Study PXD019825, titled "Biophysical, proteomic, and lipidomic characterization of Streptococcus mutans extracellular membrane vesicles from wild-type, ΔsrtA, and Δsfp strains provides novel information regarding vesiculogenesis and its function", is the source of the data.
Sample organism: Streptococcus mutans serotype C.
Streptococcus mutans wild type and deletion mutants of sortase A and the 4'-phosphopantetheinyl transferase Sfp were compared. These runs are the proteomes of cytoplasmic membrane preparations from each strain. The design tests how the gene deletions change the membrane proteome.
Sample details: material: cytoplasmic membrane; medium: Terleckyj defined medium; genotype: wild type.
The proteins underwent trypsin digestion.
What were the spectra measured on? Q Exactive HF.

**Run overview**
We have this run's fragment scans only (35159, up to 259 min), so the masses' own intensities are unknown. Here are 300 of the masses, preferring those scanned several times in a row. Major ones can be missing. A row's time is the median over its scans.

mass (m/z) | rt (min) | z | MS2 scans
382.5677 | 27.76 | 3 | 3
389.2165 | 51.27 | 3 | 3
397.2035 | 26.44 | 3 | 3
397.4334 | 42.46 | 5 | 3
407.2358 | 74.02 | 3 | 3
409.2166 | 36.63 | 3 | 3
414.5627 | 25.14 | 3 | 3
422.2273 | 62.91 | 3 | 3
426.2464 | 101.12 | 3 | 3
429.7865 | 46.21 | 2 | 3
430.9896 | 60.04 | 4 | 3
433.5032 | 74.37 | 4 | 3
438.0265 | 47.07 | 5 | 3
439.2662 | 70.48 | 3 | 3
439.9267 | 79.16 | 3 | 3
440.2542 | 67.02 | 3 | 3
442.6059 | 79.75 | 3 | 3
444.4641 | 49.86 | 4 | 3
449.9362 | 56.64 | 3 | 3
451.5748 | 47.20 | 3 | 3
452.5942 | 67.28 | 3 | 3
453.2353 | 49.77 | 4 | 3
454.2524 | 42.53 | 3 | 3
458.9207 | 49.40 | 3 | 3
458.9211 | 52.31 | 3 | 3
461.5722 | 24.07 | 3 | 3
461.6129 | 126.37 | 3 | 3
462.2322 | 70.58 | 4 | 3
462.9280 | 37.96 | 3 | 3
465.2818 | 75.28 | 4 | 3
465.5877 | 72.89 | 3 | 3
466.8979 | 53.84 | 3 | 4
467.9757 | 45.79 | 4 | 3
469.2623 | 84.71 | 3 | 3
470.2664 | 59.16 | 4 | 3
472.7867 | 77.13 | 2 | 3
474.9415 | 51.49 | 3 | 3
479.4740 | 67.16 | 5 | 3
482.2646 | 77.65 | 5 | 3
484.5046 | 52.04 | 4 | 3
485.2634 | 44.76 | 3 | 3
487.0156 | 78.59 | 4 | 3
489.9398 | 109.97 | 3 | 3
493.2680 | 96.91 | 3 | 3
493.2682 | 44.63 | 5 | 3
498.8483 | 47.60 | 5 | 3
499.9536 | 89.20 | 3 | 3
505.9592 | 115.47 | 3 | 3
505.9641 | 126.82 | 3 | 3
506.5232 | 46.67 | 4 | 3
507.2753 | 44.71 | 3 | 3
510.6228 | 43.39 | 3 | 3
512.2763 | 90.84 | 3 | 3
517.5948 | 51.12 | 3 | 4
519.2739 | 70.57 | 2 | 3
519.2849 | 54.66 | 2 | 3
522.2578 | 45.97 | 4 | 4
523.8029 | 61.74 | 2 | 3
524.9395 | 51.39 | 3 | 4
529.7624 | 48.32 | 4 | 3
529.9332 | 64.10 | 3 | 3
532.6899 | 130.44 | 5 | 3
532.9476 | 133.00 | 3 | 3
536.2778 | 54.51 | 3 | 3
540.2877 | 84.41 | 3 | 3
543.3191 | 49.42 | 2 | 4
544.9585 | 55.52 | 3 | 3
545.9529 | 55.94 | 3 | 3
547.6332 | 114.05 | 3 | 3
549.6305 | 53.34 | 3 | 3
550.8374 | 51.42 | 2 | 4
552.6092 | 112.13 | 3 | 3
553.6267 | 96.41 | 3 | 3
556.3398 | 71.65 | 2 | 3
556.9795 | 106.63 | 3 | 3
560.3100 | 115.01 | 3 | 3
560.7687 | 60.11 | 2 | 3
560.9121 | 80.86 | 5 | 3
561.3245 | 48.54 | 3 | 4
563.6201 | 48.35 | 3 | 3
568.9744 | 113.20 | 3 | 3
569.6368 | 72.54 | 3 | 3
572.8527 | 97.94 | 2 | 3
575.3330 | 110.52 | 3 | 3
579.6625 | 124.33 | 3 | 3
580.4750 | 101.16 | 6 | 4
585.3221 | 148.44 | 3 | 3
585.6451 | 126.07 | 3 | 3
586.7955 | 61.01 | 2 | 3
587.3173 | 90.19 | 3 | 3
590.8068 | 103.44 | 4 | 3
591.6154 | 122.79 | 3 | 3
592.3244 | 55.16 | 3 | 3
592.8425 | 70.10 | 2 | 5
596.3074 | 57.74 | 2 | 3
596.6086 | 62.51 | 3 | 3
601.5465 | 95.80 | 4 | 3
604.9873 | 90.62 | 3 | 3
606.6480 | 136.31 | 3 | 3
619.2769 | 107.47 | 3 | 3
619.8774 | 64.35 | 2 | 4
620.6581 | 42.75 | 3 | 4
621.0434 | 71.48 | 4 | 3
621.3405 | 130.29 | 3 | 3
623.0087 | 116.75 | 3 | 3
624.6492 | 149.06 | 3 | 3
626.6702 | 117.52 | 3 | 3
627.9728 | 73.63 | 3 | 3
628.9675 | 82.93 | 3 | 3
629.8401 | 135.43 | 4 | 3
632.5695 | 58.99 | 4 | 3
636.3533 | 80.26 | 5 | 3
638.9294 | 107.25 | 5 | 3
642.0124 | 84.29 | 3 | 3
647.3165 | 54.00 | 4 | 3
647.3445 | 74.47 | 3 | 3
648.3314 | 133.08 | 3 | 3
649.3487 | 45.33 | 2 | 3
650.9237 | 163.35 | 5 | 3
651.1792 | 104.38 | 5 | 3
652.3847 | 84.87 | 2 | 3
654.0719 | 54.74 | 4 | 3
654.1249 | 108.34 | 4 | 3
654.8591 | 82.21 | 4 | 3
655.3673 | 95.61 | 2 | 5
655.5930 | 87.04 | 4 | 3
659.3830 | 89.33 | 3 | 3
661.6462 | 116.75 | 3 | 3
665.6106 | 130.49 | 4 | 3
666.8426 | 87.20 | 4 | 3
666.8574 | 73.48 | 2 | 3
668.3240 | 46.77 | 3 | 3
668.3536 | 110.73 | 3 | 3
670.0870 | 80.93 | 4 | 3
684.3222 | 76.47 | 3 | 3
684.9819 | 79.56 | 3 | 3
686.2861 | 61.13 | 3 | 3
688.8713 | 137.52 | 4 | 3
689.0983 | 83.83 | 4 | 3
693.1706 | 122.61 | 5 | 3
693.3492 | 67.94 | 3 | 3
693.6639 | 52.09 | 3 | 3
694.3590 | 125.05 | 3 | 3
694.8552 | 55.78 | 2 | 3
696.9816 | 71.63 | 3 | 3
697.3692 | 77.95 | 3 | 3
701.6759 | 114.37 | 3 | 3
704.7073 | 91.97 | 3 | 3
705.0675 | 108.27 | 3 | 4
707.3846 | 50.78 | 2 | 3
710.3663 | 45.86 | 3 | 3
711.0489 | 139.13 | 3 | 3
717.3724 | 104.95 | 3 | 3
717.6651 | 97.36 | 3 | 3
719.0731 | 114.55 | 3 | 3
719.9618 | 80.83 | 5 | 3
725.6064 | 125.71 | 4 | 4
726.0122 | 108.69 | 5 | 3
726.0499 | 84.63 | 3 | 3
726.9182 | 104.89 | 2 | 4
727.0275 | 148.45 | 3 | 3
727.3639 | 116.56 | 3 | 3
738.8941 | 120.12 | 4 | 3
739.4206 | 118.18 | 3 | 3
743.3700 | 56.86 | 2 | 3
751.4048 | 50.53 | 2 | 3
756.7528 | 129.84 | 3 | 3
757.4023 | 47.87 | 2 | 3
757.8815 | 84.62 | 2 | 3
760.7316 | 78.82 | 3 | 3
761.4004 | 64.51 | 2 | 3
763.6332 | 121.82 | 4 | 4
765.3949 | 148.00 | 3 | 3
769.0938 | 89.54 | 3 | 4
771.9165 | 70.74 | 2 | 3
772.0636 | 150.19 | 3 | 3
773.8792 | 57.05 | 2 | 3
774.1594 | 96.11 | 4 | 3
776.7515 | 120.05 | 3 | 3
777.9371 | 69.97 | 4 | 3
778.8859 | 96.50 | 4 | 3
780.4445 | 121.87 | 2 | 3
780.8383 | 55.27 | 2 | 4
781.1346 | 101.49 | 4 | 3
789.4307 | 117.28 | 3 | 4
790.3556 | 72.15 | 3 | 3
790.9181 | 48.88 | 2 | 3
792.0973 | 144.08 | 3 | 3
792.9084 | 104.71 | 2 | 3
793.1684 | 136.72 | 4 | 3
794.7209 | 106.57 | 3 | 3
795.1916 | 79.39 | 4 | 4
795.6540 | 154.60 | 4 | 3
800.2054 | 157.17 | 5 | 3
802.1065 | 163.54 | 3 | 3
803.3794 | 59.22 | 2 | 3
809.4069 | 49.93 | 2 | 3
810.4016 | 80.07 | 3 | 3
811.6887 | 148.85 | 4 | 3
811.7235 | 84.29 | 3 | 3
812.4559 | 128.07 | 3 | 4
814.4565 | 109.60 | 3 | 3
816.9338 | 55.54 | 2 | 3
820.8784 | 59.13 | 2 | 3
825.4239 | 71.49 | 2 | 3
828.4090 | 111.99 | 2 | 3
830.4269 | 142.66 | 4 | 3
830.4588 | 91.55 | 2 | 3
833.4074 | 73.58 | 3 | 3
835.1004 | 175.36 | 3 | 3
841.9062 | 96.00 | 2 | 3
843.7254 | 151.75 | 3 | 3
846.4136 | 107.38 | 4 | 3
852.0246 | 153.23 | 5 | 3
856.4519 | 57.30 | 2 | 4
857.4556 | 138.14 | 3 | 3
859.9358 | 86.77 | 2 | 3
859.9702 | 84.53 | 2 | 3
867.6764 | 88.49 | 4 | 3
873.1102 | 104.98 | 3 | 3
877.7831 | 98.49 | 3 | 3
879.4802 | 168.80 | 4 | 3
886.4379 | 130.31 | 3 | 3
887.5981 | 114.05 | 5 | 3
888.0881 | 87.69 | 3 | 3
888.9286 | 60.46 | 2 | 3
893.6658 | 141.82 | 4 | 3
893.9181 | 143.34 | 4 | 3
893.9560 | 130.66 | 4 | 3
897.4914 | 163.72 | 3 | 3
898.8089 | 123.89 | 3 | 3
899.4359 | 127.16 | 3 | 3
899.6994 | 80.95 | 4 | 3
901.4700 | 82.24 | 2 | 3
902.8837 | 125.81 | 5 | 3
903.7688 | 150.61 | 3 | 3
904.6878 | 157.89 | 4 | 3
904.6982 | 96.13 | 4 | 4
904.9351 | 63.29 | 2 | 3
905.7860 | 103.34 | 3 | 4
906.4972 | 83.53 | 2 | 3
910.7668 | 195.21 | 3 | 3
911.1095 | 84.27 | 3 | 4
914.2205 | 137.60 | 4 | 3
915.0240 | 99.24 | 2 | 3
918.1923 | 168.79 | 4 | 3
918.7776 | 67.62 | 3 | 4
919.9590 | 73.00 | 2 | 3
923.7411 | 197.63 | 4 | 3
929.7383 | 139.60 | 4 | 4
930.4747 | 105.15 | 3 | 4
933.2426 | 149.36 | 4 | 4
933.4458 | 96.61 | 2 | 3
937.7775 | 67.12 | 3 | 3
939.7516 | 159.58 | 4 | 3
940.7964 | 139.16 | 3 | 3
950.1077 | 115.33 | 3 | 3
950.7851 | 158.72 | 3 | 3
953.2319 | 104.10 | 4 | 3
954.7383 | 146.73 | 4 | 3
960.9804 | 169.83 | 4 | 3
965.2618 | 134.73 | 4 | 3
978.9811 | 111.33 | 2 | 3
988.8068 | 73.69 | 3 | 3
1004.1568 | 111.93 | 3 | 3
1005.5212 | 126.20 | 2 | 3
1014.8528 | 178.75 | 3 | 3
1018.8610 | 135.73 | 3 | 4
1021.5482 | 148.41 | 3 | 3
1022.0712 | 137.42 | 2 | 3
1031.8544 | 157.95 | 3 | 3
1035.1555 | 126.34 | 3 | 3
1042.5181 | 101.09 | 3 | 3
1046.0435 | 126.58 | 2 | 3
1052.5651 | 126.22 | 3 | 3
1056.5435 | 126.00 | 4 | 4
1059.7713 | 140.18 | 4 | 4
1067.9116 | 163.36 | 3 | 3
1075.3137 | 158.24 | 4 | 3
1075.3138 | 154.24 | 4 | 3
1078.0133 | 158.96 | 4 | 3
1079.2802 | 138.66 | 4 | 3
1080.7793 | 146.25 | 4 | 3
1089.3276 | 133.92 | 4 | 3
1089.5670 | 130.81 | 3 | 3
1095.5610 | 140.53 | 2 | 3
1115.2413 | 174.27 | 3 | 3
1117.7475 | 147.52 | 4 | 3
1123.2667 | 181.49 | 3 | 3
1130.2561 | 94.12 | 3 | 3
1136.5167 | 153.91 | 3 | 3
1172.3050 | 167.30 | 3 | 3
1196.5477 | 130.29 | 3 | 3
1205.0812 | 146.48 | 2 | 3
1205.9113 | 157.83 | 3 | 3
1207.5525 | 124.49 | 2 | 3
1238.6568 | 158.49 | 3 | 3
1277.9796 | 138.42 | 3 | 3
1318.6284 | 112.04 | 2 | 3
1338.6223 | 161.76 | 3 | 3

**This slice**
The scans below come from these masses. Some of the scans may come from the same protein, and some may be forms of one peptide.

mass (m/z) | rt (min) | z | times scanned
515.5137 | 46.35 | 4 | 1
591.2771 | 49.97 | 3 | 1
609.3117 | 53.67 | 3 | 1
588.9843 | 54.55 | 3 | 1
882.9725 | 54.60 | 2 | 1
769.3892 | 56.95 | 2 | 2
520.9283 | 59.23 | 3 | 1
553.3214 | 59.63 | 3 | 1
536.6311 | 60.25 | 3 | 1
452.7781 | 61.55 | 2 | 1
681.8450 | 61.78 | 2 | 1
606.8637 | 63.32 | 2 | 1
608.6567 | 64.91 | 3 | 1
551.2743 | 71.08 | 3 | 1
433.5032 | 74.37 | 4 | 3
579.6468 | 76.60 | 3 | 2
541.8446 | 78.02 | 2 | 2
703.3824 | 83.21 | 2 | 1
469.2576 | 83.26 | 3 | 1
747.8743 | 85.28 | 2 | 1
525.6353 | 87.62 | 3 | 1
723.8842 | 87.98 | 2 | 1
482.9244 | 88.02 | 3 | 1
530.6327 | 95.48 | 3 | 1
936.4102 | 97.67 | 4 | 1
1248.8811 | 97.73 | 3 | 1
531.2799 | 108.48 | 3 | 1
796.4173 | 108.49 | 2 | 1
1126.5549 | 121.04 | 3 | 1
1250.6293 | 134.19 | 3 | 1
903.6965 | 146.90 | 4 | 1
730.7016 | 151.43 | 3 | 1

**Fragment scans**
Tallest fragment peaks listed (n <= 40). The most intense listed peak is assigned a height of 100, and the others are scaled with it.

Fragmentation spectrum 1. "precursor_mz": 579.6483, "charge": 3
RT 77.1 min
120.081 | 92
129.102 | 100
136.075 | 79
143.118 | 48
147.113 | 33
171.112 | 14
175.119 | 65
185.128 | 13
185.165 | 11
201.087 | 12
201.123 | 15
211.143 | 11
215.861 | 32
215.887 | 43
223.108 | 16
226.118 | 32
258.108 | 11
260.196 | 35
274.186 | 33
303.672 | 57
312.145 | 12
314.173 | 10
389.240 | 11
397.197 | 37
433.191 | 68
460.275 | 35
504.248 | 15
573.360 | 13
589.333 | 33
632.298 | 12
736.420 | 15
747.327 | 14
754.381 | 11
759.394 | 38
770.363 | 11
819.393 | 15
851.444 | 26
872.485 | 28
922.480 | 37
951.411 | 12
Marked peaks: immonium F = 120.081, y1-18 = 129.102, immonium Y = 136.075, y1 = 147.113, y2 = 260.196, y3 = 389.240, y4 = 460.275, y5 = 573.360, b5 = 589.333, y6 = 736.420, y7 = 851.444, y8 = 922.480
Proposed sequence: IKAEFPQADYLAELK as its M+1 isotope
How sure: very strong, 98%
Protein: DNA ligase (ligA, Q8DT49)

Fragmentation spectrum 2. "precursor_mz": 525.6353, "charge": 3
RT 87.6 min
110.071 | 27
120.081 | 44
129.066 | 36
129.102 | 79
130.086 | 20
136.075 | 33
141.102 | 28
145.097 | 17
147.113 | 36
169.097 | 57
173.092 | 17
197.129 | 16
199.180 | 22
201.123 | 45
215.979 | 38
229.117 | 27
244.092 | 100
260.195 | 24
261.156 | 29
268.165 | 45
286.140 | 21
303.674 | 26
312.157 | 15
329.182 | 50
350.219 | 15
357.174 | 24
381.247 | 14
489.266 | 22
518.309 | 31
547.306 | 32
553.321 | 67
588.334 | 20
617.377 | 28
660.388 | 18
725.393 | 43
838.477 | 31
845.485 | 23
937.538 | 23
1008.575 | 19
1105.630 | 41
Marked peaks: immonium H = 110.071, b2 = 129.066, y1-18 = 129.102, y1-17 = 130.086, int PA-28 = 141.102, y1 = 147.113, int PA = 169.097, int DI-28 = 201.123, int DI = 229.117, b3 = 244.092, y2 = 261.156, int PAV = 268.165, int GDI = 286.140, a4 = 329.182, int VLH = 350.219, b4 = 357.174, int IPAV = 381.247, y4 = 489.266, int PAVLH = 518.309, y10(2+) = 553.321, y5 = 588.334, int PAVLHV = 617.377, y6 = 725.393, y7 = 838.477, y8 = 937.538, y9 = 1008.575, y10 = 1105.630
Proposed sequence: AGDIIPAVLHVVENK
How sure: very strong, 99%
Protein: DNA ligase (ligA, Q8DT49)

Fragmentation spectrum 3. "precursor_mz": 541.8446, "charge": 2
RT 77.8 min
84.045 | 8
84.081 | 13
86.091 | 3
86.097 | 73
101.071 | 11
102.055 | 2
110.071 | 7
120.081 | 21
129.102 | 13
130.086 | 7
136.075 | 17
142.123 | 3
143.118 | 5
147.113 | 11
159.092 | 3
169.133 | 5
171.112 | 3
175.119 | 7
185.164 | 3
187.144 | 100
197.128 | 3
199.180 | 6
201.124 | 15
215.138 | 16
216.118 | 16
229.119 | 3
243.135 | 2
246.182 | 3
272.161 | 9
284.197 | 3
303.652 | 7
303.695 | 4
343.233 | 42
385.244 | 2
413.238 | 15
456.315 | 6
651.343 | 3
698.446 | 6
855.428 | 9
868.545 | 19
Marked peaks: immonium E-18 = 84.045, immonium K-17 = 84.081, immonium L/I = 86.097, immonium E = 102.055, y1-18 = 129.102, y1-17 = 130.086, int IG-28 = 143.118, y1 = 147.113, int IG = 171.112, a2 = 187.144, b2-18 = 197.128, b2 = 215.138, int IE = 243.135, y2 = 246.182, b3 = 272.161, int IGL = 284.197, y3 = 343.233, b4 = 385.244, int GLIE = 413.238, y4 = 456.315, y6 = 698.446, y8 = 868.545
Proposed sequence: TIGLIEIPVK
How sure: very strong, 99%
Protein: Large ribosomal subunit protein bL9 (rplI, A0AAX1K1Y9)

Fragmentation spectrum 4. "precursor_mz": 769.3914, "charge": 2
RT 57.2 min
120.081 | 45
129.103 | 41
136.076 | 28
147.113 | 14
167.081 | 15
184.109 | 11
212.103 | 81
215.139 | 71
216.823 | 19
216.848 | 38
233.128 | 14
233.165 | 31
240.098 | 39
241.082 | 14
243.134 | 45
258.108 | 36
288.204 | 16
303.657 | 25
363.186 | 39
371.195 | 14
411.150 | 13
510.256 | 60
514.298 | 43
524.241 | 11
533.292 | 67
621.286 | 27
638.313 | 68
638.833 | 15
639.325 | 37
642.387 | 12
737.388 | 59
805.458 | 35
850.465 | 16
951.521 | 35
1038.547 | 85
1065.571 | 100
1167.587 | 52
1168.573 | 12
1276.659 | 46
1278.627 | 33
Marked peaks: immonium F = 120.081, y1-18 = 129.103, y1 = 147.113, a2 = 215.139, int EQ-18 = 240.098, b2 = 243.134, int EQ = 258.108, y3 = 363.186, b3 = 371.195, y4 = 510.256, y5-17 = 621.286, y5 = 638.313, y11-18(2+) = 639.325, y6 = 737.388, y7 = 850.465, y8 = 951.521, y9 = 1038.547, y10 = 1167.587, y11-17 = 1278.627
Proposed sequence: LEQESTLVQFSEK
How sure: very strong, 99%
Protein: Large ribosomal subunit protein bL9 (rplI, A0AAX1K1Y9)

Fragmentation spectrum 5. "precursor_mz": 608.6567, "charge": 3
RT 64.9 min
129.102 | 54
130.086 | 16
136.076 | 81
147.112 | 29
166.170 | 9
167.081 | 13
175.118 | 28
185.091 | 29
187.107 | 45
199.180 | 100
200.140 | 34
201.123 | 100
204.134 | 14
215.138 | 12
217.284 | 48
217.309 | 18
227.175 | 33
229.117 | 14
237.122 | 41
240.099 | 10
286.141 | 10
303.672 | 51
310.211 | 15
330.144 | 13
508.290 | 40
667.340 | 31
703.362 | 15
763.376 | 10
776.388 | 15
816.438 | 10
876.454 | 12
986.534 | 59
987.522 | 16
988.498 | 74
Marked peaks: y1-18 = 129.102, y1-17 = 130.086, immonium Y = 136.076, y1 = 147.112, a2 = 199.180, b2 = 227.175, b3-18 = 310.211, y11(2+) = 667.340, y6 = 776.388, y8 = 986.534
Proposed sequence: LITYPSYPLHTYVEK
How sure: strong, 90%
Protein: Dihydrodipicolinate reductase (IGS65_005290, A0AAX1JZJ1)

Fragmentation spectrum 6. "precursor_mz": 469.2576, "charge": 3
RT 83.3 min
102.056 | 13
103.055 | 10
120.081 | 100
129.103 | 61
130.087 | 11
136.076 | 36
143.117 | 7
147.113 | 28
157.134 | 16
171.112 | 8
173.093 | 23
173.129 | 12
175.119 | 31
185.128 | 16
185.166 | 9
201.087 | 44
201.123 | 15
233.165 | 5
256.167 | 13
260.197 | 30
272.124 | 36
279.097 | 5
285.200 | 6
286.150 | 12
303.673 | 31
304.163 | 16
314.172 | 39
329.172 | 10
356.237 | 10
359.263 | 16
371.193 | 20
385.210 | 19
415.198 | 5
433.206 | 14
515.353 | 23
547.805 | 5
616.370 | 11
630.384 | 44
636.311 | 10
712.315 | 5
Marked peaks: immonium E = 102.056, y1-18 = 129.103, y1-17 = 130.087, immonium Y = 136.076, y1 = 147.113, a2 = 173.093, b2 = 201.087, int GVV = 256.167, y2 = 260.197, int DGV = 272.124, b3 = 314.172, y3 = 359.263, int DGVV = 371.193, b4 = 385.210, y5 = 515.353, y6 = 630.384
Proposed sequence: AELAYDIDGVVIK
How sure: very strong, 99%
Protein: DNA ligase (ligA, Q8DT49)

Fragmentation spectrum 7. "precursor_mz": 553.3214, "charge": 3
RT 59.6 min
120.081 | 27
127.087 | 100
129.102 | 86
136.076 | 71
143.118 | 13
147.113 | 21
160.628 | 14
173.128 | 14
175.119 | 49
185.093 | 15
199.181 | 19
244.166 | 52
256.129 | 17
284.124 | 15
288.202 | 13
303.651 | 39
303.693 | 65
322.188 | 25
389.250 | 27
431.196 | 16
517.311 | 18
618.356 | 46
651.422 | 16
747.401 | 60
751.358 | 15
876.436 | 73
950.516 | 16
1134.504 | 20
Marked peaks: y1 = 175.119, y2 = 288.202, y3 = 389.250, y4 = 517.311, y5 = 618.356, b7-18 = 651.422, y6 = 747.401, y7 = 876.436
Proposed sequence: KIGALVSIEETQTLR
How sure: very strong, 99%
Protein: Diadenylate cyclase (cdaA, A0AAX1K476)

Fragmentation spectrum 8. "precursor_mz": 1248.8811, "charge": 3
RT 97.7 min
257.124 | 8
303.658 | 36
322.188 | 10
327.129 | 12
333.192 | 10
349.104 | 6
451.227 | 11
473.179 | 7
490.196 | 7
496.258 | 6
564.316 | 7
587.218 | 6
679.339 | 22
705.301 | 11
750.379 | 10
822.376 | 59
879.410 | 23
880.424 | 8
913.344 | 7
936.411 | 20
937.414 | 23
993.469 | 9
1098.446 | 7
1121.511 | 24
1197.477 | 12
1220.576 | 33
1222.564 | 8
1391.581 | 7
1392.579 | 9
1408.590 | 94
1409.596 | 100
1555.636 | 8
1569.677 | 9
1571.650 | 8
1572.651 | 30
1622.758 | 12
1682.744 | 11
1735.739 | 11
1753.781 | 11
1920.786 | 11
Marked peaks: int AGQ = 257.124, b3 = 322.188, int PND = 327.129, y2 = 333.192, b4 = 451.227, int TC(+57.02)NP = 473.179, int PNDY = 490.196, y3 = 496.258, b5 = 564.316, b6 = 679.339, y11(2+) = 705.301, b7 = 750.379, y6 = 822.376, b8 = 879.410, y7 = 936.411, y7+i = 937.414, b9 = 993.469, b10 = 1121.511, y9 = 1197.477, b11 = 1220.576, y11-18 = 1391.581, y11-17 = 1392.579, y11 = 1409.596, y12-17 = 1555.636, y12 = 1572.651, y13 = 1735.739, y15 = 1920.786
Proposed sequence: LAHEIDAENQVGC(+57.02)MLAAGQYYPN(+0.98)TC(+57.02)NPNDYWK as its M+1 isotope
How sure: weak, 50%
Other candidates: LAHEIDAENQVGC(+57.02)MLAAGQ(+0.98)YYPNTC(+57.02)NPNDYWK as its M+1 isotope (very weak, 20%); LAHEIDAENQVGC(+57.02)MLAAGQYYPNTC(+57.02)NPNDYWK as its M+2 isotope (very weak, 15%)
Either deamidation, or the instrument picked a heavier isotope.
Protein: a variant or close relative of 6-phospho-beta-glucosidase (IGS65_002750, A0AAX1K4K0)

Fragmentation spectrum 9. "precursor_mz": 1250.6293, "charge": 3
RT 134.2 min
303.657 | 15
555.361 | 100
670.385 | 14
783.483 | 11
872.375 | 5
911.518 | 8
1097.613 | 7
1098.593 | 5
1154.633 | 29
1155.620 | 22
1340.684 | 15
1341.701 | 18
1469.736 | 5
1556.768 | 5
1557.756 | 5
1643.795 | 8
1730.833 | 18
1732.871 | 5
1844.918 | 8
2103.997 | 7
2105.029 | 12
Marked peaks: y5 = 555.361, y6 = 670.385, y7 = 783.483, b8 = 872.375, y8 = 911.518, y9 = 1097.613, y10 = 1154.633, y11 = 1340.684, y12 = 1469.736, y13 = 1556.768, y14 = 1643.795, y15 = 1730.833, y18 = 2103.997
Proposed sequence: INDETQGNIFASIKNPYLSSSEWGWQIDPLGLR as its M+1 isotope
How sure: strong, 85%
Protein: 6-phospho-beta-glucosidase (IGS65_002750, A0AAX1K4K0)

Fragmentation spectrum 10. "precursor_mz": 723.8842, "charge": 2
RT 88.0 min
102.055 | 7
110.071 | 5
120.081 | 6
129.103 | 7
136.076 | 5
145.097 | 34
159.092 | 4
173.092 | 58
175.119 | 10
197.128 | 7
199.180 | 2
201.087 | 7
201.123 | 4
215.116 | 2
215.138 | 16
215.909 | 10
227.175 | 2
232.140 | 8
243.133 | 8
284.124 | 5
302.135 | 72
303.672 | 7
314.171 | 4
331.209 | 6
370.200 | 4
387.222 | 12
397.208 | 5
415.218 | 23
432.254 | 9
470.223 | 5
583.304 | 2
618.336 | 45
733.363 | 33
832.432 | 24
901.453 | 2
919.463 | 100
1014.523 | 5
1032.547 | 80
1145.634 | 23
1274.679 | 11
Marked peaks: immonium E = 102.055, a2 = 145.097, immonium W = 159.092, b2 = 173.092, y1 = 175.119, int IL-28 = 199.180, int AE = 201.087, int LS = 201.123, y2-17 = 215.116, int EI-28 = 215.138, int IL = 227.175, y2 = 232.140, int EI = 243.133, b3-18 = 284.124, b3 = 302.135, int AEI = 314.171, y3 = 331.209, a4 = 387.222, b4-18 = 397.208, b4 = 415.218, y4 = 432.254, y5 = 618.336, y6 = 733.363, y7 = 832.432, y8-18 = 901.453, y8 = 919.463, y9 = 1032.547, y10 = 1145.634, y11 = 1274.679
Proposed sequence: TAEILSVDWTVGR
How sure: very strong, 99%
Protein: DNA ligase (ligA, Q8DT49)

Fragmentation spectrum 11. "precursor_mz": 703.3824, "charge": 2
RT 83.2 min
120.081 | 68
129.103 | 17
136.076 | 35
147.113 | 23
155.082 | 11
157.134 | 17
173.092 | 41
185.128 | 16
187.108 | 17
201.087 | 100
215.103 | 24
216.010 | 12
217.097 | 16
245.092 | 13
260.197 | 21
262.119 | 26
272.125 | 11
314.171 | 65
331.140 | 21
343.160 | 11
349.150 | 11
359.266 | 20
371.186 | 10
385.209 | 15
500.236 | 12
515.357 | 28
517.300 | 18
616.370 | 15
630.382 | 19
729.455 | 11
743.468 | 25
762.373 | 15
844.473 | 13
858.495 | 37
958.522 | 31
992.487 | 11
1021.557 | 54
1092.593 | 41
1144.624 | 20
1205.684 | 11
Same neutral mass as scan 6, at another charge and at about the same time. Shared peaks include that scan's b2, b3, b4, y1, y2, y3, y5 and y6.
Marked peaks: y1-18 = 129.103, immonium Y = 136.076, y1 = 147.113, int LA-28 = 157.134, a2 = 173.092, int LA = 185.128, b2 = 201.087, y2 = 260.197, int DGV = 272.125, b3 = 314.171, y3 = 359.266, b4 = 385.209, y5 = 515.357, y6 = 630.382, y7 = 743.468, y8 = 858.495, y9 = 1021.557, y10 = 1092.593, y11 = 1205.684
Proposed sequence: AELAYDIDGVVIK
How sure: very strong, 99%
Protein: DNA ligase (ligA, Q8DT49)
Probable second peptide in the scan: FNSVNDLVEQLK (2+), giving b2 = 262.119, b3 = 349.150, y4 = 517.300, y5 = 616.370, y6 = 729.455, y7 = 844.473, y8 = 958.522, y10 = 1144.624

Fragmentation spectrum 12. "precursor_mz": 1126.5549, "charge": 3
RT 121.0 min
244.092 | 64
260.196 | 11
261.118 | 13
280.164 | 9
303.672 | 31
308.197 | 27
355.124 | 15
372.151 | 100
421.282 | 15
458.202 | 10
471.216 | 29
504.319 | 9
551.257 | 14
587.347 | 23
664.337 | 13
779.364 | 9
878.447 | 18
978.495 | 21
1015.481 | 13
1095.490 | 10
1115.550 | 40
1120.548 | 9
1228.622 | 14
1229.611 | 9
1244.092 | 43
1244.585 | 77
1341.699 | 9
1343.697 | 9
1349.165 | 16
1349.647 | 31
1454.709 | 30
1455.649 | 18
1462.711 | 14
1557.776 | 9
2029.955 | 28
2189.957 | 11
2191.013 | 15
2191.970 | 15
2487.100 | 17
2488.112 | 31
Marked peaks: b2 = 244.092, int PLP = 308.197, b3-17 = 355.124, b3 = 372.151, int PTVC(+57.02) = 458.202, b4 = 471.216, b5-17 = 551.257, y5 = 587.347, b6-17 = 664.337, y8 = 978.495, y17(2+) = 1015.481, y18(2+) = 1095.490, y9 = 1115.550, prec-18(3+) = 1120.548, y10 = 1228.622, y21(2+) = 1244.092, y21(2+)+i = 1244.585, y11 = 1341.699, y23(2+) = 1349.165, y13 = 1557.776, y17 = 2029.955, y18 = 2189.957
Proposed sequence: DQQVPLPIPTVC(+57.02)PSC(+57.02)QSELIHFEDEVALR
How sure: strong, 90%
Protein: DNA ligase (ligA, Q8DT49)

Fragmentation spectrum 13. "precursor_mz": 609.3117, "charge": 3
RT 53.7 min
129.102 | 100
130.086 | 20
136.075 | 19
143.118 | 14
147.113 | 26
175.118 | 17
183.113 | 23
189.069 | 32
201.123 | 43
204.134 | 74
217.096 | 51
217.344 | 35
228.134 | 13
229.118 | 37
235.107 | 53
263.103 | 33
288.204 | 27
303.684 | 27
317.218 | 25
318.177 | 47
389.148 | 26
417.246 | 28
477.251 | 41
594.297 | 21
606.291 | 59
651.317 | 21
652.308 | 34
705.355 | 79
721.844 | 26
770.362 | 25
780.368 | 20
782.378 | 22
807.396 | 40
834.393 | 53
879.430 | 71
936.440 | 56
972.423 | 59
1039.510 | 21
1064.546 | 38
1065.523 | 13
Marked peaks: y1-18 = 129.102, y1-17 = 130.086, y1 = 147.113, y2 = 204.134, b2 = 228.134, y3 = 317.218, int VEC(+57.02) = 389.148, y4 = 477.251, b5 = 594.297, y5 = 606.291, b6 = 651.317, y6 = 705.355, y7 = 834.393, b8 = 879.430
Proposed sequence: VQTHQGIDLEVEC(+57.02)IGK
How sure: strong, 90%
Protein: Dihydrodipicolinate reductase (IGS65_005290, A0AAX1JZJ1)

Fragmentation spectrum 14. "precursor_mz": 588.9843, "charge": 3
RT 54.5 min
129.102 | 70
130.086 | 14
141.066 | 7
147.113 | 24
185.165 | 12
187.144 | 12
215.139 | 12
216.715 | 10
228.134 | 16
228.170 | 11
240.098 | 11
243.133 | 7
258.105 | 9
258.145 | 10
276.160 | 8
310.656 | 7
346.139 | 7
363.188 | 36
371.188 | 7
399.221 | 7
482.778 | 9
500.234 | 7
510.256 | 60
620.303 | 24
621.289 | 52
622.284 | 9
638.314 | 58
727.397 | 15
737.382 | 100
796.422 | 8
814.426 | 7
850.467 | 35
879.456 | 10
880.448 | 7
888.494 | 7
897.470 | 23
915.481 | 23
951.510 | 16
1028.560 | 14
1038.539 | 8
Against scan 4, this peptide measures about 227.16 Da heavier. Recurring here: that scan's y1, y3, y4, y5, y6, y7, y8 and y9.
Marked peaks: y1-18 = 129.102, y1-17 = 130.086, y1 = 147.113, int TL-28 = 187.144, int TL = 215.139, int VQ = 228.134, b2 = 228.170, int LE = 243.133, y2-18 = 258.145, y5-18(2+) = 310.656, y3 = 363.188, int LEQE = 500.234, y4 = 510.256, y5-18 = 620.303, y5-17 = 621.289, y5 = 638.314, b6 = 727.397, y6 = 737.382, b7-18 = 796.422, b7 = 814.426, y7 = 850.467, b8-18 = 897.470, b8 = 915.481, y8 = 951.510, b9 = 1028.560, y9 = 1038.539
Proposed sequence: VKLEQESTLVQFSEK
How sure: very strong, 99%
Protein: Large ribosomal subunit protein bL9 (rplI, A0AAX1K1Y9)

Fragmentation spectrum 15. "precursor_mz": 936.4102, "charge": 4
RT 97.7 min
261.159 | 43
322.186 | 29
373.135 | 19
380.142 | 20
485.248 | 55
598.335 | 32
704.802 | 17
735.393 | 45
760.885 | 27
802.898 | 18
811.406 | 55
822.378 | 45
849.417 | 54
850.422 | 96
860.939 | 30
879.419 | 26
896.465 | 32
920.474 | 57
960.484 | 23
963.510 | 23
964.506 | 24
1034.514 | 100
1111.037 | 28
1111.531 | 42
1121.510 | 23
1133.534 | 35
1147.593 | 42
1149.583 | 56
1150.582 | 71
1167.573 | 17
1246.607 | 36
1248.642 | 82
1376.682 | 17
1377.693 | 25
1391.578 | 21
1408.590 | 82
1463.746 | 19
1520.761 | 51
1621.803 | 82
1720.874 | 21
Marked peaks: b3 = 322.186, y11(2+) = 704.802, y6 = 822.378, b8 = 879.419, b10 = 1121.510, y11-17 = 1391.578, y11 = 1408.590
Proposed sequence: LAHEIDAENQVGC(+57.02)MLAAGQYYPNTC(+57.02)NPNDYWK
How sure: weak, 60%
Protein: a variant or close relative of 6-phospho-beta-glucosidase (IGS65_002750, A0AAX1K4K0), if the peptide is right
Probable second peptide in the scan: FIENEEGKWLYLGEDGAAVTGSQTINGQHLYFR (4+), giving b2 = 261.159, y3 = 485.248, y4 = 598.335, y5 = 735.393, y7 = 920.474, y8 = 1034.514, y9 = 1147.593, b10 = 1246.607, y10 = 1248.642, y13 = 1520.761, y14 = 1621.803, y15 = 1720.874

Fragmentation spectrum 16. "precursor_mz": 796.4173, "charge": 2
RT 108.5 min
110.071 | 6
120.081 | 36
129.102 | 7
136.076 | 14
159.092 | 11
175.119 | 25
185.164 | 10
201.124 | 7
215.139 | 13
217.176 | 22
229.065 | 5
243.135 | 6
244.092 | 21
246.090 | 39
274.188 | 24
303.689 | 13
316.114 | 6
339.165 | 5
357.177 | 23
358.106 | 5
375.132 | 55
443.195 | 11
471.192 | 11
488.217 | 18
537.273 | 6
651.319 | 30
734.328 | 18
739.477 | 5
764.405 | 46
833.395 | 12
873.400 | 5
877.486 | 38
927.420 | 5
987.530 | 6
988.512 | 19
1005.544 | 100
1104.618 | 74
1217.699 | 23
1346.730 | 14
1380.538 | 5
Marked peaks: immonium Y = 136.076, y1 = 175.119, int EL-28 = 215.139, b2-17 = 229.065, int EL = 243.135, int NE = 244.092, b2 = 246.090, int NEL-18 = 339.165, int NEL = 357.177, b3-17 = 358.106, b3 = 375.132, b4-17 = 471.192, b4 = 488.217, y4 = 537.273, y5 = 651.319, y6 = 764.405, y7 = 877.486, y8-17 = 988.512, y8 = 1005.544, y9 = 1104.618, y10 = 1217.699, y11 = 1346.730
Proposed sequence: MNELVQLLNQYAR
How sure: very strong, 99%
Protein: DNA ligase (ligA, Q8DT49)

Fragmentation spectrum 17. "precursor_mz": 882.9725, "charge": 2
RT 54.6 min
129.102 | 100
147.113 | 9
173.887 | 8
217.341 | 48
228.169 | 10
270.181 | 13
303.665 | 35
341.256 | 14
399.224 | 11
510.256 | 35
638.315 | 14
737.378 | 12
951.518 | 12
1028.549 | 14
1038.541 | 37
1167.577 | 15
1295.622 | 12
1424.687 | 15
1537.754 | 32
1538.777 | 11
The same neutral mass as scan 14, at another charge and at about the same time. Shared peaks include that scan's b2, b9, y1, y4, y5, y6, y8 and y9.
Marked peaks: y1-18 = 129.102, y1 = 147.113, b2 = 228.169, b3 = 341.256, y4 = 510.256, y5 = 638.315, y6 = 737.378, y8 = 951.518, b9 = 1028.549, y9 = 1038.541, y10 = 1167.577, y11 = 1295.622, y12 = 1424.687, y13 = 1537.754
Proposed sequence: VKLEQESTLVQFSEK
How sure: very strong, 99%
Protein: Large ribosomal subunit protein bL9 (rplI, A0AAX1K1Y9)

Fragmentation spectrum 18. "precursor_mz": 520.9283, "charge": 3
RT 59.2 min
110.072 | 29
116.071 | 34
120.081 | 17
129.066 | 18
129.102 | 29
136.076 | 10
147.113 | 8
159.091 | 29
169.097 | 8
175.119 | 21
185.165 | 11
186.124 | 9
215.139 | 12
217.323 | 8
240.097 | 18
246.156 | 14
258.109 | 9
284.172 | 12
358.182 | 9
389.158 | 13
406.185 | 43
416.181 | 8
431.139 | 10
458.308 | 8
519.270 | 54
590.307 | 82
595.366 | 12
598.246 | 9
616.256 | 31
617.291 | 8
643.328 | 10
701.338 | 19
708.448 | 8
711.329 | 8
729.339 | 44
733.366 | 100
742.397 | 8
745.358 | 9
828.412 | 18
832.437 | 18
Marked peaks: none
Proposed sequence: no peptide assigned
A peptide near this m/z would explain some peaks: RPFQNVLIHGLIR (3+), giving y1 = 175.119, y4 = 458.308, y5 = 595.366, b5 = 643.328, y6 = 708.448, b6 = 742.397

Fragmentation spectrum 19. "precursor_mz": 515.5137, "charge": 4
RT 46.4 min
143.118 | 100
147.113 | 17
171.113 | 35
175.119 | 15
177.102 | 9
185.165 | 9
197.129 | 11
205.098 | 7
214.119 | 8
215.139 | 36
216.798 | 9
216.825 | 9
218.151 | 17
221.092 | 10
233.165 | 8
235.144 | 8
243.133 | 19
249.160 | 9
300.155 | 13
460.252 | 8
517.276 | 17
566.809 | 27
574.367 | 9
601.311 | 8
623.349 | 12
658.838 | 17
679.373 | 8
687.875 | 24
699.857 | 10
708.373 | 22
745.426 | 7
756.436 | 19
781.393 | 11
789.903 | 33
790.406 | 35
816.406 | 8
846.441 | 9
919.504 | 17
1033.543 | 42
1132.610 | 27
Marked peaks: y1 = 175.119, b2 = 221.092, y5 = 574.367, y12(2+) = 658.838, y13-17(2+) = 699.857, y13(2+) = 708.373, y7 = 745.426, y14-17(2+) = 781.393, y14(2+) = 789.903, y14(2+)+i = 790.406, y15(2+) = 846.441
Proposed sequence: YGFIYVDRDNAGNGTLKR
How sure: strong, 90%
Protein: a variant or close relative of 6-phospho-beta-glucosidase (IGS65_002750, A0AAX1K4K0)

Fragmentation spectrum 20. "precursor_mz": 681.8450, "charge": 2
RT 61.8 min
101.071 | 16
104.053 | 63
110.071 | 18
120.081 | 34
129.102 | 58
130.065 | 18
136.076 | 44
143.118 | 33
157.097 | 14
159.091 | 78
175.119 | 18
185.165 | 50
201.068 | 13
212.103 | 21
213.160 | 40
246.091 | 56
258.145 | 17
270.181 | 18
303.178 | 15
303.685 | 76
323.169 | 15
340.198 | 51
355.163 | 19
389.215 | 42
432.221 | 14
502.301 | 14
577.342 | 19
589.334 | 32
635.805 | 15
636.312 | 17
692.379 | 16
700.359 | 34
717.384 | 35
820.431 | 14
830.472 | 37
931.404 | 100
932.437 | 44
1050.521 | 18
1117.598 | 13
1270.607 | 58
Marked peaks: immonium Q = 101.071, immonium M = 104.053, y1-18 = 129.102, immonium W = 159.091, b2 = 246.091, y2-17 = 258.145, y3 = 389.215, y4 = 502.301, y5 = 589.334, y6-17 = 700.359, y6 = 717.384, y7 = 830.472, y9 = 1117.598
Proposed sequence: MNWTIQSINQK
How sure: very strong, 99%
Protein: Dihydrodipicolinate reductase (IGS65_005290, A0AAX1JZJ1)

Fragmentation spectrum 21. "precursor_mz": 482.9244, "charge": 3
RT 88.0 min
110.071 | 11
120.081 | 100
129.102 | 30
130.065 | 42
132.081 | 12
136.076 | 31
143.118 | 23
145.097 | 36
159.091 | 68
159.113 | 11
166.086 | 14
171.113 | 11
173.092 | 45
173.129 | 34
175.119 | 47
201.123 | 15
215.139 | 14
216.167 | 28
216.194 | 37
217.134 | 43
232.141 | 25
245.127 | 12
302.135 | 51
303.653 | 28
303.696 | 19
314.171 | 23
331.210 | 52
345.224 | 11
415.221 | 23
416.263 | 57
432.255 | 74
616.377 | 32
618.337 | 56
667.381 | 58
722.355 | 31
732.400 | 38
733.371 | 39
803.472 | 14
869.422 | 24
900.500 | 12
The same neutral mass as scan 10, in a different charge state and at about the same time. The peaks in common include scan 10's b3, b4, y1, y2, y3, y4, y5 and y6.
Marked peaks: a2 = 145.097, immonium W = 159.091, b2 = 173.092, y1 = 175.119, y2 = 232.141, b3 = 302.135, int AEI = 314.171, y3 = 331.210, b4 = 415.221, y4 = 432.255, y5 = 618.337, y6 = 733.371
Proposed sequence: TAEILSVDWTVGR
How sure: very strong, 99%
Protein: DNA ligase (ligA, Q8DT49)

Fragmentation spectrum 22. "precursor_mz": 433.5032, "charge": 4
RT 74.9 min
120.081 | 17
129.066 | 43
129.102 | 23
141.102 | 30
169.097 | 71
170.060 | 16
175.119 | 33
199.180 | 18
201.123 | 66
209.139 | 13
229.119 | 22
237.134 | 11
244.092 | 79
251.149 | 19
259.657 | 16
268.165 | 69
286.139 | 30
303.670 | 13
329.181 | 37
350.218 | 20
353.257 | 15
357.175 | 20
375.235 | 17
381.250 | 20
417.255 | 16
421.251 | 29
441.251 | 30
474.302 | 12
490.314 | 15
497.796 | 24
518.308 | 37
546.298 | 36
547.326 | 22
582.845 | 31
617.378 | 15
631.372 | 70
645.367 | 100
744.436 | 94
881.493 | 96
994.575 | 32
Relative to scan 2, the neutral mass is about 156.10 Da heavier. The peaks in common include that scan's b2, b3 and b4. Shifted by that mass: that scan's y2 to 417.255 (y3 here), y4 to 645.367 (y5 here), y5 to 744.436 (y6 here), y6 to 881.493 (y7 here), y7 to 994.575 (y8 here).
Marked peaks: b2 = 129.066, int PA-28 = 141.102, int PA = 169.097, y1 = 175.119, int DI-28 = 201.123, int HV-28 = 209.139, int DI = 229.119, int HV = 237.134, b3 = 244.092, int LH = 251.149, int PAV = 268.165, int GDI = 286.139, a4 = 329.181, int VLH = 350.218, b4 = 357.175, int IPAV = 381.250, y3 = 417.255, y11(3+) = 421.251, y7(2+) = 441.251, y8(2+) = 497.796, int PAVLH = 518.308, y4 = 546.298, y9(2+) = 547.326, y10(2+) = 582.845, int PAVLHV = 617.378, y11(2+) = 631.372, y5 = 645.367, y6 = 744.436, y7 = 881.493, y8 = 994.575
Proposed sequence: AGDIIPAVLHVVENKR
How sure: very strong, 99%
Protein: DNA ligase (ligA, Q8DT49)

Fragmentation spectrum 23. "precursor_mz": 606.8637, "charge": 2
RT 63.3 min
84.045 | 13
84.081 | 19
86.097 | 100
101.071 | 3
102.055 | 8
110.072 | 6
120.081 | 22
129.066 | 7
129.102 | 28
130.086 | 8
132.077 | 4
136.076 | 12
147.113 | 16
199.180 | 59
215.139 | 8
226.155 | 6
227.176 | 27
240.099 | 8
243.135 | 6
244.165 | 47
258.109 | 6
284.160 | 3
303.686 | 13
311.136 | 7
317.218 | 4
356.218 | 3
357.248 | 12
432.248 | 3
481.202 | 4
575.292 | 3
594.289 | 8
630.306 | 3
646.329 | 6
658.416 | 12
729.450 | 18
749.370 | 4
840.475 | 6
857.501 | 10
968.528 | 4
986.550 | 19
Marked peaks: immonium E-18 = 84.045, immonium K-17 = 84.081, immonium L/I = 86.097, immonium Q = 101.071, immonium E = 102.055, y1-18 = 129.102, y1-17 = 130.086, y1 = 147.113, a2 = 199.180, int TI = 215.139, y2-18 = 226.155, b2 = 227.176, int EQ-18 = 240.099, int LE = 243.135, y2 = 244.165, int EQ = 258.109, b3 = 356.218, y3 = 357.248, y6 = 658.416, y7 = 729.450, y8-17 = 840.475, y8 = 857.501, y9 = 986.550
Proposed sequence: LLEQASTILPK
How sure: very strong, 99%
Protein: Cobalamin-independent methionine synthase II family protein (IGS65_001245, A0AAX1K2Z1)

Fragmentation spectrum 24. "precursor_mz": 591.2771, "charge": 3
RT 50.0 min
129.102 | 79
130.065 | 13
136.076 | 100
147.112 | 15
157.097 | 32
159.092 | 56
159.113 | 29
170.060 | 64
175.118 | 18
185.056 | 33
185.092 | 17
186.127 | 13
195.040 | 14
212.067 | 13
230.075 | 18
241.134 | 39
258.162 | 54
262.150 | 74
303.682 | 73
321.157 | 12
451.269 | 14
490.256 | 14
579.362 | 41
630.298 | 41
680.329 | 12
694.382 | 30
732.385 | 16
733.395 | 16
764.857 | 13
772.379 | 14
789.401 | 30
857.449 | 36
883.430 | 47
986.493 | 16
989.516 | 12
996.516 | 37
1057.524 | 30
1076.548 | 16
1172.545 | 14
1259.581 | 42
Marked peaks: immonium Y = 136.076, y1 = 175.118, b2-18 = 212.067, b2 = 230.075, y2-17 = 321.157, y3 = 451.269, y4 = 579.362, y10(2+) = 630.298, y5 = 694.382, y6 = 857.449, y7 = 986.493, y8 = 1057.524, y9 = 1172.545, y10 = 1259.581
Proposed sequence: DNPSVSDAEYDKLYR
How sure: very strong, 99%
Protein: DNA ligase (ligA, Q8DT49)

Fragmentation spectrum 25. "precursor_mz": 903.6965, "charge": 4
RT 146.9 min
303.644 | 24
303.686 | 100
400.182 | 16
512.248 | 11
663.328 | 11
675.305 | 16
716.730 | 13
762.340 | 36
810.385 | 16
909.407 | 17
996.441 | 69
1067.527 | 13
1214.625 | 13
Marked peaks: b4 = 400.182, y4 = 512.248, y5 = 675.305, y6 = 762.340, y7 = 909.407, y8 = 996.441
Proposed sequence: DGLNIVMTQEDLQLLKENTVDFVSFSYYSSR
How sure: weak, 60%
Protein: 6-phospho-beta-glucosidase (IGS65_002750, A0AAX1K4K0), if the peptide is right

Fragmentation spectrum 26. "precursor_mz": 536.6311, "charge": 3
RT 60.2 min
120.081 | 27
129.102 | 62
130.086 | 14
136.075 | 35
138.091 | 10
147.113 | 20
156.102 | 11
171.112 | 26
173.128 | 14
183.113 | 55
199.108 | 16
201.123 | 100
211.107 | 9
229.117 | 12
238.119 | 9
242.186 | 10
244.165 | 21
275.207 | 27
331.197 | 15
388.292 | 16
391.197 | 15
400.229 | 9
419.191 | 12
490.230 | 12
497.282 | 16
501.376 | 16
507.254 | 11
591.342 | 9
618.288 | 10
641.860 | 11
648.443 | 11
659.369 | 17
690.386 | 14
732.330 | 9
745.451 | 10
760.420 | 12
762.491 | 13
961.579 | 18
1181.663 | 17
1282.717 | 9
Marked peaks: immonium F = 120.081, y1-18 = 129.102, y1-17 = 130.086, immonium Y = 136.075, y1 = 147.113, int PT-28 = 171.112, int PT = 199.108, a2 = 201.123, b2-18 = 211.107, b2 = 229.117, int IK = 242.186, y2 = 275.207, y3 = 388.292, int PTGY = 419.191, int PTGYA = 490.230, y4 = 501.376, y10(2+) = 591.342, int PTGYAQ = 618.288, y11(2+) = 641.860, y5 = 648.443, y12(2+) = 690.386, y6-17 = 745.451, y6 = 762.491, y8 = 961.579, y10 = 1181.663, y11 = 1282.717
Proposed sequence: EVPTGYAQNFLIKK
How sure: very strong, 99%
Protein: Large ribosomal subunit protein bL9 (rplI, A0AAX1K1Y9)

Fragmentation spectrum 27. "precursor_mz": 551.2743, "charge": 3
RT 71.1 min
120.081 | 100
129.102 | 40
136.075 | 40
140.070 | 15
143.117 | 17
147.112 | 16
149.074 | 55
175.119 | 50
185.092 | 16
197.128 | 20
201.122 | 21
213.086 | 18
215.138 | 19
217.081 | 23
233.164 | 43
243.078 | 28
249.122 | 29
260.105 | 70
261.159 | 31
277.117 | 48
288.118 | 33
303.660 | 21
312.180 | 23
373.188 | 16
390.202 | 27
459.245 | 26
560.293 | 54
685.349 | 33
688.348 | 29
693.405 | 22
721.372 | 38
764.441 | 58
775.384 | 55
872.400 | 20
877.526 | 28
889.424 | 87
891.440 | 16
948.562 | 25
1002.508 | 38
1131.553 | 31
Marked peaks: immonium F = 120.081, y1 = 175.119, a2 = 249.122, b2 = 277.117, y2 = 312.180, y12(2+) = 688.348
Proposed sequence: EFPEDILPNSPTHR
How sure: weak, 60%
Protein: DNA ligase (ligA, Q8DT49), if the peptide is right

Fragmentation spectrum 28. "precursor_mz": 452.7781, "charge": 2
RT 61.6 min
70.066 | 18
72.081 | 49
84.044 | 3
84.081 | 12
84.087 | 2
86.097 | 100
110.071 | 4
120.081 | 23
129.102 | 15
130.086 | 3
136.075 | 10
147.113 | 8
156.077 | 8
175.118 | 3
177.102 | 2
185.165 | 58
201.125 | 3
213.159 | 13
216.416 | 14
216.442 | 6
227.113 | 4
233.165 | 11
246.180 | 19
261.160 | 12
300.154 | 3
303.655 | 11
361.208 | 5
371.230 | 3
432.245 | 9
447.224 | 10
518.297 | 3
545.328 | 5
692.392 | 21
Marked peaks: immonium V = 72.081, immonium K-17 = 84.081, immonium L/I = 86.097, immonium F = 120.081, y1-18 = 129.102, y1-17 = 130.086, y1 = 147.113, a2 = 185.165, b2 = 213.159, int IF-28 = 233.165, y2 = 246.180, int IF = 261.160, int LAD = 300.154, y3 = 361.208, y4 = 432.245, int FLAD = 447.224, y5 = 545.328, y6 = 692.392
Proposed sequence: VIFLADVK
How sure: very strong, 99%
Protein: Large ribosomal subunit protein bL9 (rplI, A0AAX1K1Y9)

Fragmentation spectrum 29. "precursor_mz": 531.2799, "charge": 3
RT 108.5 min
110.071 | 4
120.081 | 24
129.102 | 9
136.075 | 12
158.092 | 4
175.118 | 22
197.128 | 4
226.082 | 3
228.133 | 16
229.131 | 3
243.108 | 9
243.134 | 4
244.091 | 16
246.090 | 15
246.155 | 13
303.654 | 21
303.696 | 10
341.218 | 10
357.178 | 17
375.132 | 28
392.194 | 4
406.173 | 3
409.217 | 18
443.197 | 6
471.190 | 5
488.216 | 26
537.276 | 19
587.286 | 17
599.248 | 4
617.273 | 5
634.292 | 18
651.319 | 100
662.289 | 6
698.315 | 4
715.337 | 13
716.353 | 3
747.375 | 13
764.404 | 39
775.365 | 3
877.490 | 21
The same neutral mass as scan 16, at another charge and at about the same time. Recurring here: scan 16's b2, b3, b4, y1, y4, y5, y6 and y7.
Marked peaks: immonium Y = 136.075, y1-17 = 158.092, y1 = 175.118, int NE-18 = 226.082, int VQ = 228.133, y2-17 = 229.131, int NQ = 243.108, int EL = 243.134, int NE = 244.091, b2 = 246.090, y2 = 246.155, int LVQ = 341.218, int NEL = 357.178, b3 = 375.132, y3-17 = 392.194, int NQY = 406.173, y3 = 409.217, b4-17 = 471.190, b4 = 488.216, y4 = 537.276, b5 = 587.286, y5-17 = 634.292, y5 = 651.319, b6-17 = 698.315, b6 = 715.337, y6-17 = 747.375, y6 = 764.404, y7 = 877.490
Proposed sequence: MNELVQLLNQYAR
How sure: very strong, 99%
Protein: DNA ligase (ligA, Q8DT49)

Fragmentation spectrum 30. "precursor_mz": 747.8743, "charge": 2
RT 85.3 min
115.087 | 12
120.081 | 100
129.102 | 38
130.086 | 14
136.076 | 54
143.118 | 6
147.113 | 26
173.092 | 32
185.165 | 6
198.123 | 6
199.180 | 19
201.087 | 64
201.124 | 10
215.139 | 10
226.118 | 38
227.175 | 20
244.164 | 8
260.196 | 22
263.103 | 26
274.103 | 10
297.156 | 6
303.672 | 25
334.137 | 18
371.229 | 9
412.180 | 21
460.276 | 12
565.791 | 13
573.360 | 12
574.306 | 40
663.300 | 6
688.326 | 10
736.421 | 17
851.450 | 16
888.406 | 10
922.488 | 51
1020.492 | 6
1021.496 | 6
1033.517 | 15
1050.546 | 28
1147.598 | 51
Marked peaks: immonium F = 120.081, y1-18 = 129.102, y1-17 = 130.086, immonium Y = 136.076, y1 = 147.113, a2 = 173.092, int PQ-28 = 198.123, b2 = 201.087, int PQ = 226.118, y2 = 260.196, int PQA = 297.156, y3-18 = 371.229, int PQAD = 412.180, y4 = 460.276, y10-17(2+) = 565.791, y5 = 573.360, y10(2+) = 574.306, int PQADYL = 688.326, y6 = 736.421, y7 = 851.450, y8 = 922.488, y9-17 = 1033.517, y9 = 1050.546, y10 = 1147.598
Proposed sequence: AEFPQADYLAELK
How sure: very strong, 99%
Protein: DNA ligase (ligA, Q8DT49)

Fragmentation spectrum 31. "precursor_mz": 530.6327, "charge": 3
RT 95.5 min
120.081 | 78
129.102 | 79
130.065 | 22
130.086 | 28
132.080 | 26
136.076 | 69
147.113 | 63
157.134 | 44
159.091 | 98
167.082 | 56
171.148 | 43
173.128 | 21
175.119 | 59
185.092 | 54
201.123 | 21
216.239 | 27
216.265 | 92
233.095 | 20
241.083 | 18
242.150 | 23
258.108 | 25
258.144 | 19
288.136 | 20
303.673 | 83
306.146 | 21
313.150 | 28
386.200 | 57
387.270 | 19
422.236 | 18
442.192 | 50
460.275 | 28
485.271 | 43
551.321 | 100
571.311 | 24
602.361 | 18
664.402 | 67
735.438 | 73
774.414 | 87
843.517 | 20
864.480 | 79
Marked peaks: immonium F = 120.081, y1-18 = 129.102, y1-17 = 130.086, y1 = 147.113, int ALG = 242.150, int GFT-18 = 288.136, int GFT = 306.146, int NSLA = 386.200, b5 = 485.271, y5 = 551.321, y6 = 664.402, y7 = 735.438, y8 = 864.480
Proposed sequence: VNSLALQEALGFTVK
How sure: strong, 90%
Protein: DNA ligase (ligA, Q8DT49)

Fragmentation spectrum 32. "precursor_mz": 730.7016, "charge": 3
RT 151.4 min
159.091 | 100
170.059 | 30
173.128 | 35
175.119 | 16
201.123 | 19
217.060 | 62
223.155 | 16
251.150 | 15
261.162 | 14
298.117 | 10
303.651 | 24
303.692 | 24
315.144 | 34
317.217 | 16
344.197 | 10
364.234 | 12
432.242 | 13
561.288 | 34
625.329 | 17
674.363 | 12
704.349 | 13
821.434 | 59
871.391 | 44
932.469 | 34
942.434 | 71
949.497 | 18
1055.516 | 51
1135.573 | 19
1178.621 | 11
Marked peaks: immonium W = 159.091, y2-17 = 201.123, a2 = 223.155, b2 = 251.150, int WQ = 315.144, y3 = 317.217, b3 = 364.234, y4 = 432.242, y5 = 561.288, b6 = 625.329, y6 = 674.363, y7 = 821.434, b8 = 871.391, y8-17 = 932.469, b9 = 942.434, y8 = 949.497, b10 = 1055.516, y9 = 1135.573
Proposed sequence: HIISSSMDAIWQFIEDVAK
How sure: very strong, 99%
Protein: DNA ligase (ligA, Q8DT49)

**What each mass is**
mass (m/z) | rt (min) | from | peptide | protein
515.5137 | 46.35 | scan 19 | YGFIYVDRDNAGNGTLKR | a variant or close relative of 6-phospho-beta-glucosidase (A0AAX1K4K0)
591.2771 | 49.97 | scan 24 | DNPSVSDAEYDKLYR | ligA
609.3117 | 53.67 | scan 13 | VQTHQGIDLEVEC(+57.02)IGK | Dihydrodipicolinate reductase (A0AAX1JZJ1)
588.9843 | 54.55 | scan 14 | VKLEQESTLVQFSEK | rplI
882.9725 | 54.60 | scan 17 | VKLEQESTLVQFSEK | rplI
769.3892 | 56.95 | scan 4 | LEQESTLVQFSEK | rplI
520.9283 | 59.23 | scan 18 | unlabelled | -
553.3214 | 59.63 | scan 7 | KIGALVSIEETQTLR | cdaA
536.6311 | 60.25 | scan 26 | EVPTGYAQNFLIKK | rplI
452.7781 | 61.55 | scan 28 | VIFLADVK | rplI
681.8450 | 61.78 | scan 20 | MNWTIQSINQK | Dihydrodipicolinate reductase (A0AAX1JZJ1)
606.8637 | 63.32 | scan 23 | LLEQASTILPK | Cobalamin-independent methionine synthase II family protein (A0AAX1K2Z1)
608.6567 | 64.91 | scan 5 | LITYPSYPLHTYVEK | Dihydrodipicolinate reductase (A0AAX1JZJ1)
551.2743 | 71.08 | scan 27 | EFPEDILPNSPTHR (uncertain) | ligA, if the peptide is right
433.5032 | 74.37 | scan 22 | AGDIIPAVLHVVENKR | ligA
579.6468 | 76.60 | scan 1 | IKAEFPQADYLAELK as its M+1 isotope | ligA
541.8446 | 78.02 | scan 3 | TIGLIEIPVK | rplI
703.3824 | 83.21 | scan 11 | AELAYDIDGVVIK | ligA
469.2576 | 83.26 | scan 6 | AELAYDIDGVVIK | ligA
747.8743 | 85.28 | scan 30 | AEFPQADYLAELK | ligA
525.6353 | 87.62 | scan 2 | AGDIIPAVLHVVENK | ligA
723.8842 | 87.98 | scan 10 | TAEILSVDWTVGR | ligA
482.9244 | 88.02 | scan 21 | TAEILSVDWTVGR | ligA
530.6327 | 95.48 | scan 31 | VNSLALQEALGFTVK | ligA
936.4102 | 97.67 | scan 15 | LAHEIDAENQVGC(+57.02)MLAAGQYYPNTC(+57.02)NPNDYWK (uncertain) | a variant or close relative of 6-phospho-beta-glucosidase (A0AAX1K4K0), if the peptide is right
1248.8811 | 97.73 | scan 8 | LAHEIDAENQVGC(+57.02)MLAAGQYYPN(+0.98)TC(+57.02)NPNDYWK as its M+1 isotope (uncertain) | a variant or close relative of 6-phospho-beta-glucosidase (A0AAX1K4K0)
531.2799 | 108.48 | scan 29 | MNELVQLLNQYAR | ligA
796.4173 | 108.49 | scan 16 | MNELVQLLNQYAR | ligA
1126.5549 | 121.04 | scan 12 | DQQVPLPIPTVC(+57.02)PSC(+57.02)QSELIHFEDEVALR | ligA
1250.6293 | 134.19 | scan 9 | INDETQGNIFASIKNPYLSSSEWGWQIDPLGLR as its M+1 isotope | 6-phospho-beta-glucosidase (A0AAX1K4K0)
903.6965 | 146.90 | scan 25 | DGLNIVMTQEDLQLLKENTVDFVSFSYYSSR (uncertain) | 6-phospho-beta-glucosidase (A0AAX1K4K0), if the peptide is right
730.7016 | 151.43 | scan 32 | HIISSSMDAIWQFIEDVAK | ligA

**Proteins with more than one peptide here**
- Scans 1, 2, 6, 10, 11, 12, 16, 21, 22, 24, 29, 30, 31 and 32: 11 peptides of DNA ligase (ligA, Q8DT49). These scans cover residues 5-17, 23-37, 95-109, 245-263, 266-293, 309-321 and 368-412 of its 652 residues. Scan 27 may belong here too.
- Scans 3, 4, 14, 17, 26 and 28: 5 peptides of Large ribosomal subunit protein bL9 (rplI, A0AAX1K1Y9). These scans cover residues 3-10, 20-33, 70-84 and 125-134 of its 150 residues.
- Scans 5, 13 and 20: 3 peptides of Dihydrodipicolinate reductase (IGS65_005290, A0AAX1JZJ1). These scans cover residues 213-223, 256-271 and 330-344 of its 344 residues.
- Scans 8, 9 and 19: 3 peptides of 6-phospho-beta-glucosidase (IGS65_002750, A0AAX1K4K0) or of its close relatives. Scans 15 and 25 may belong here too.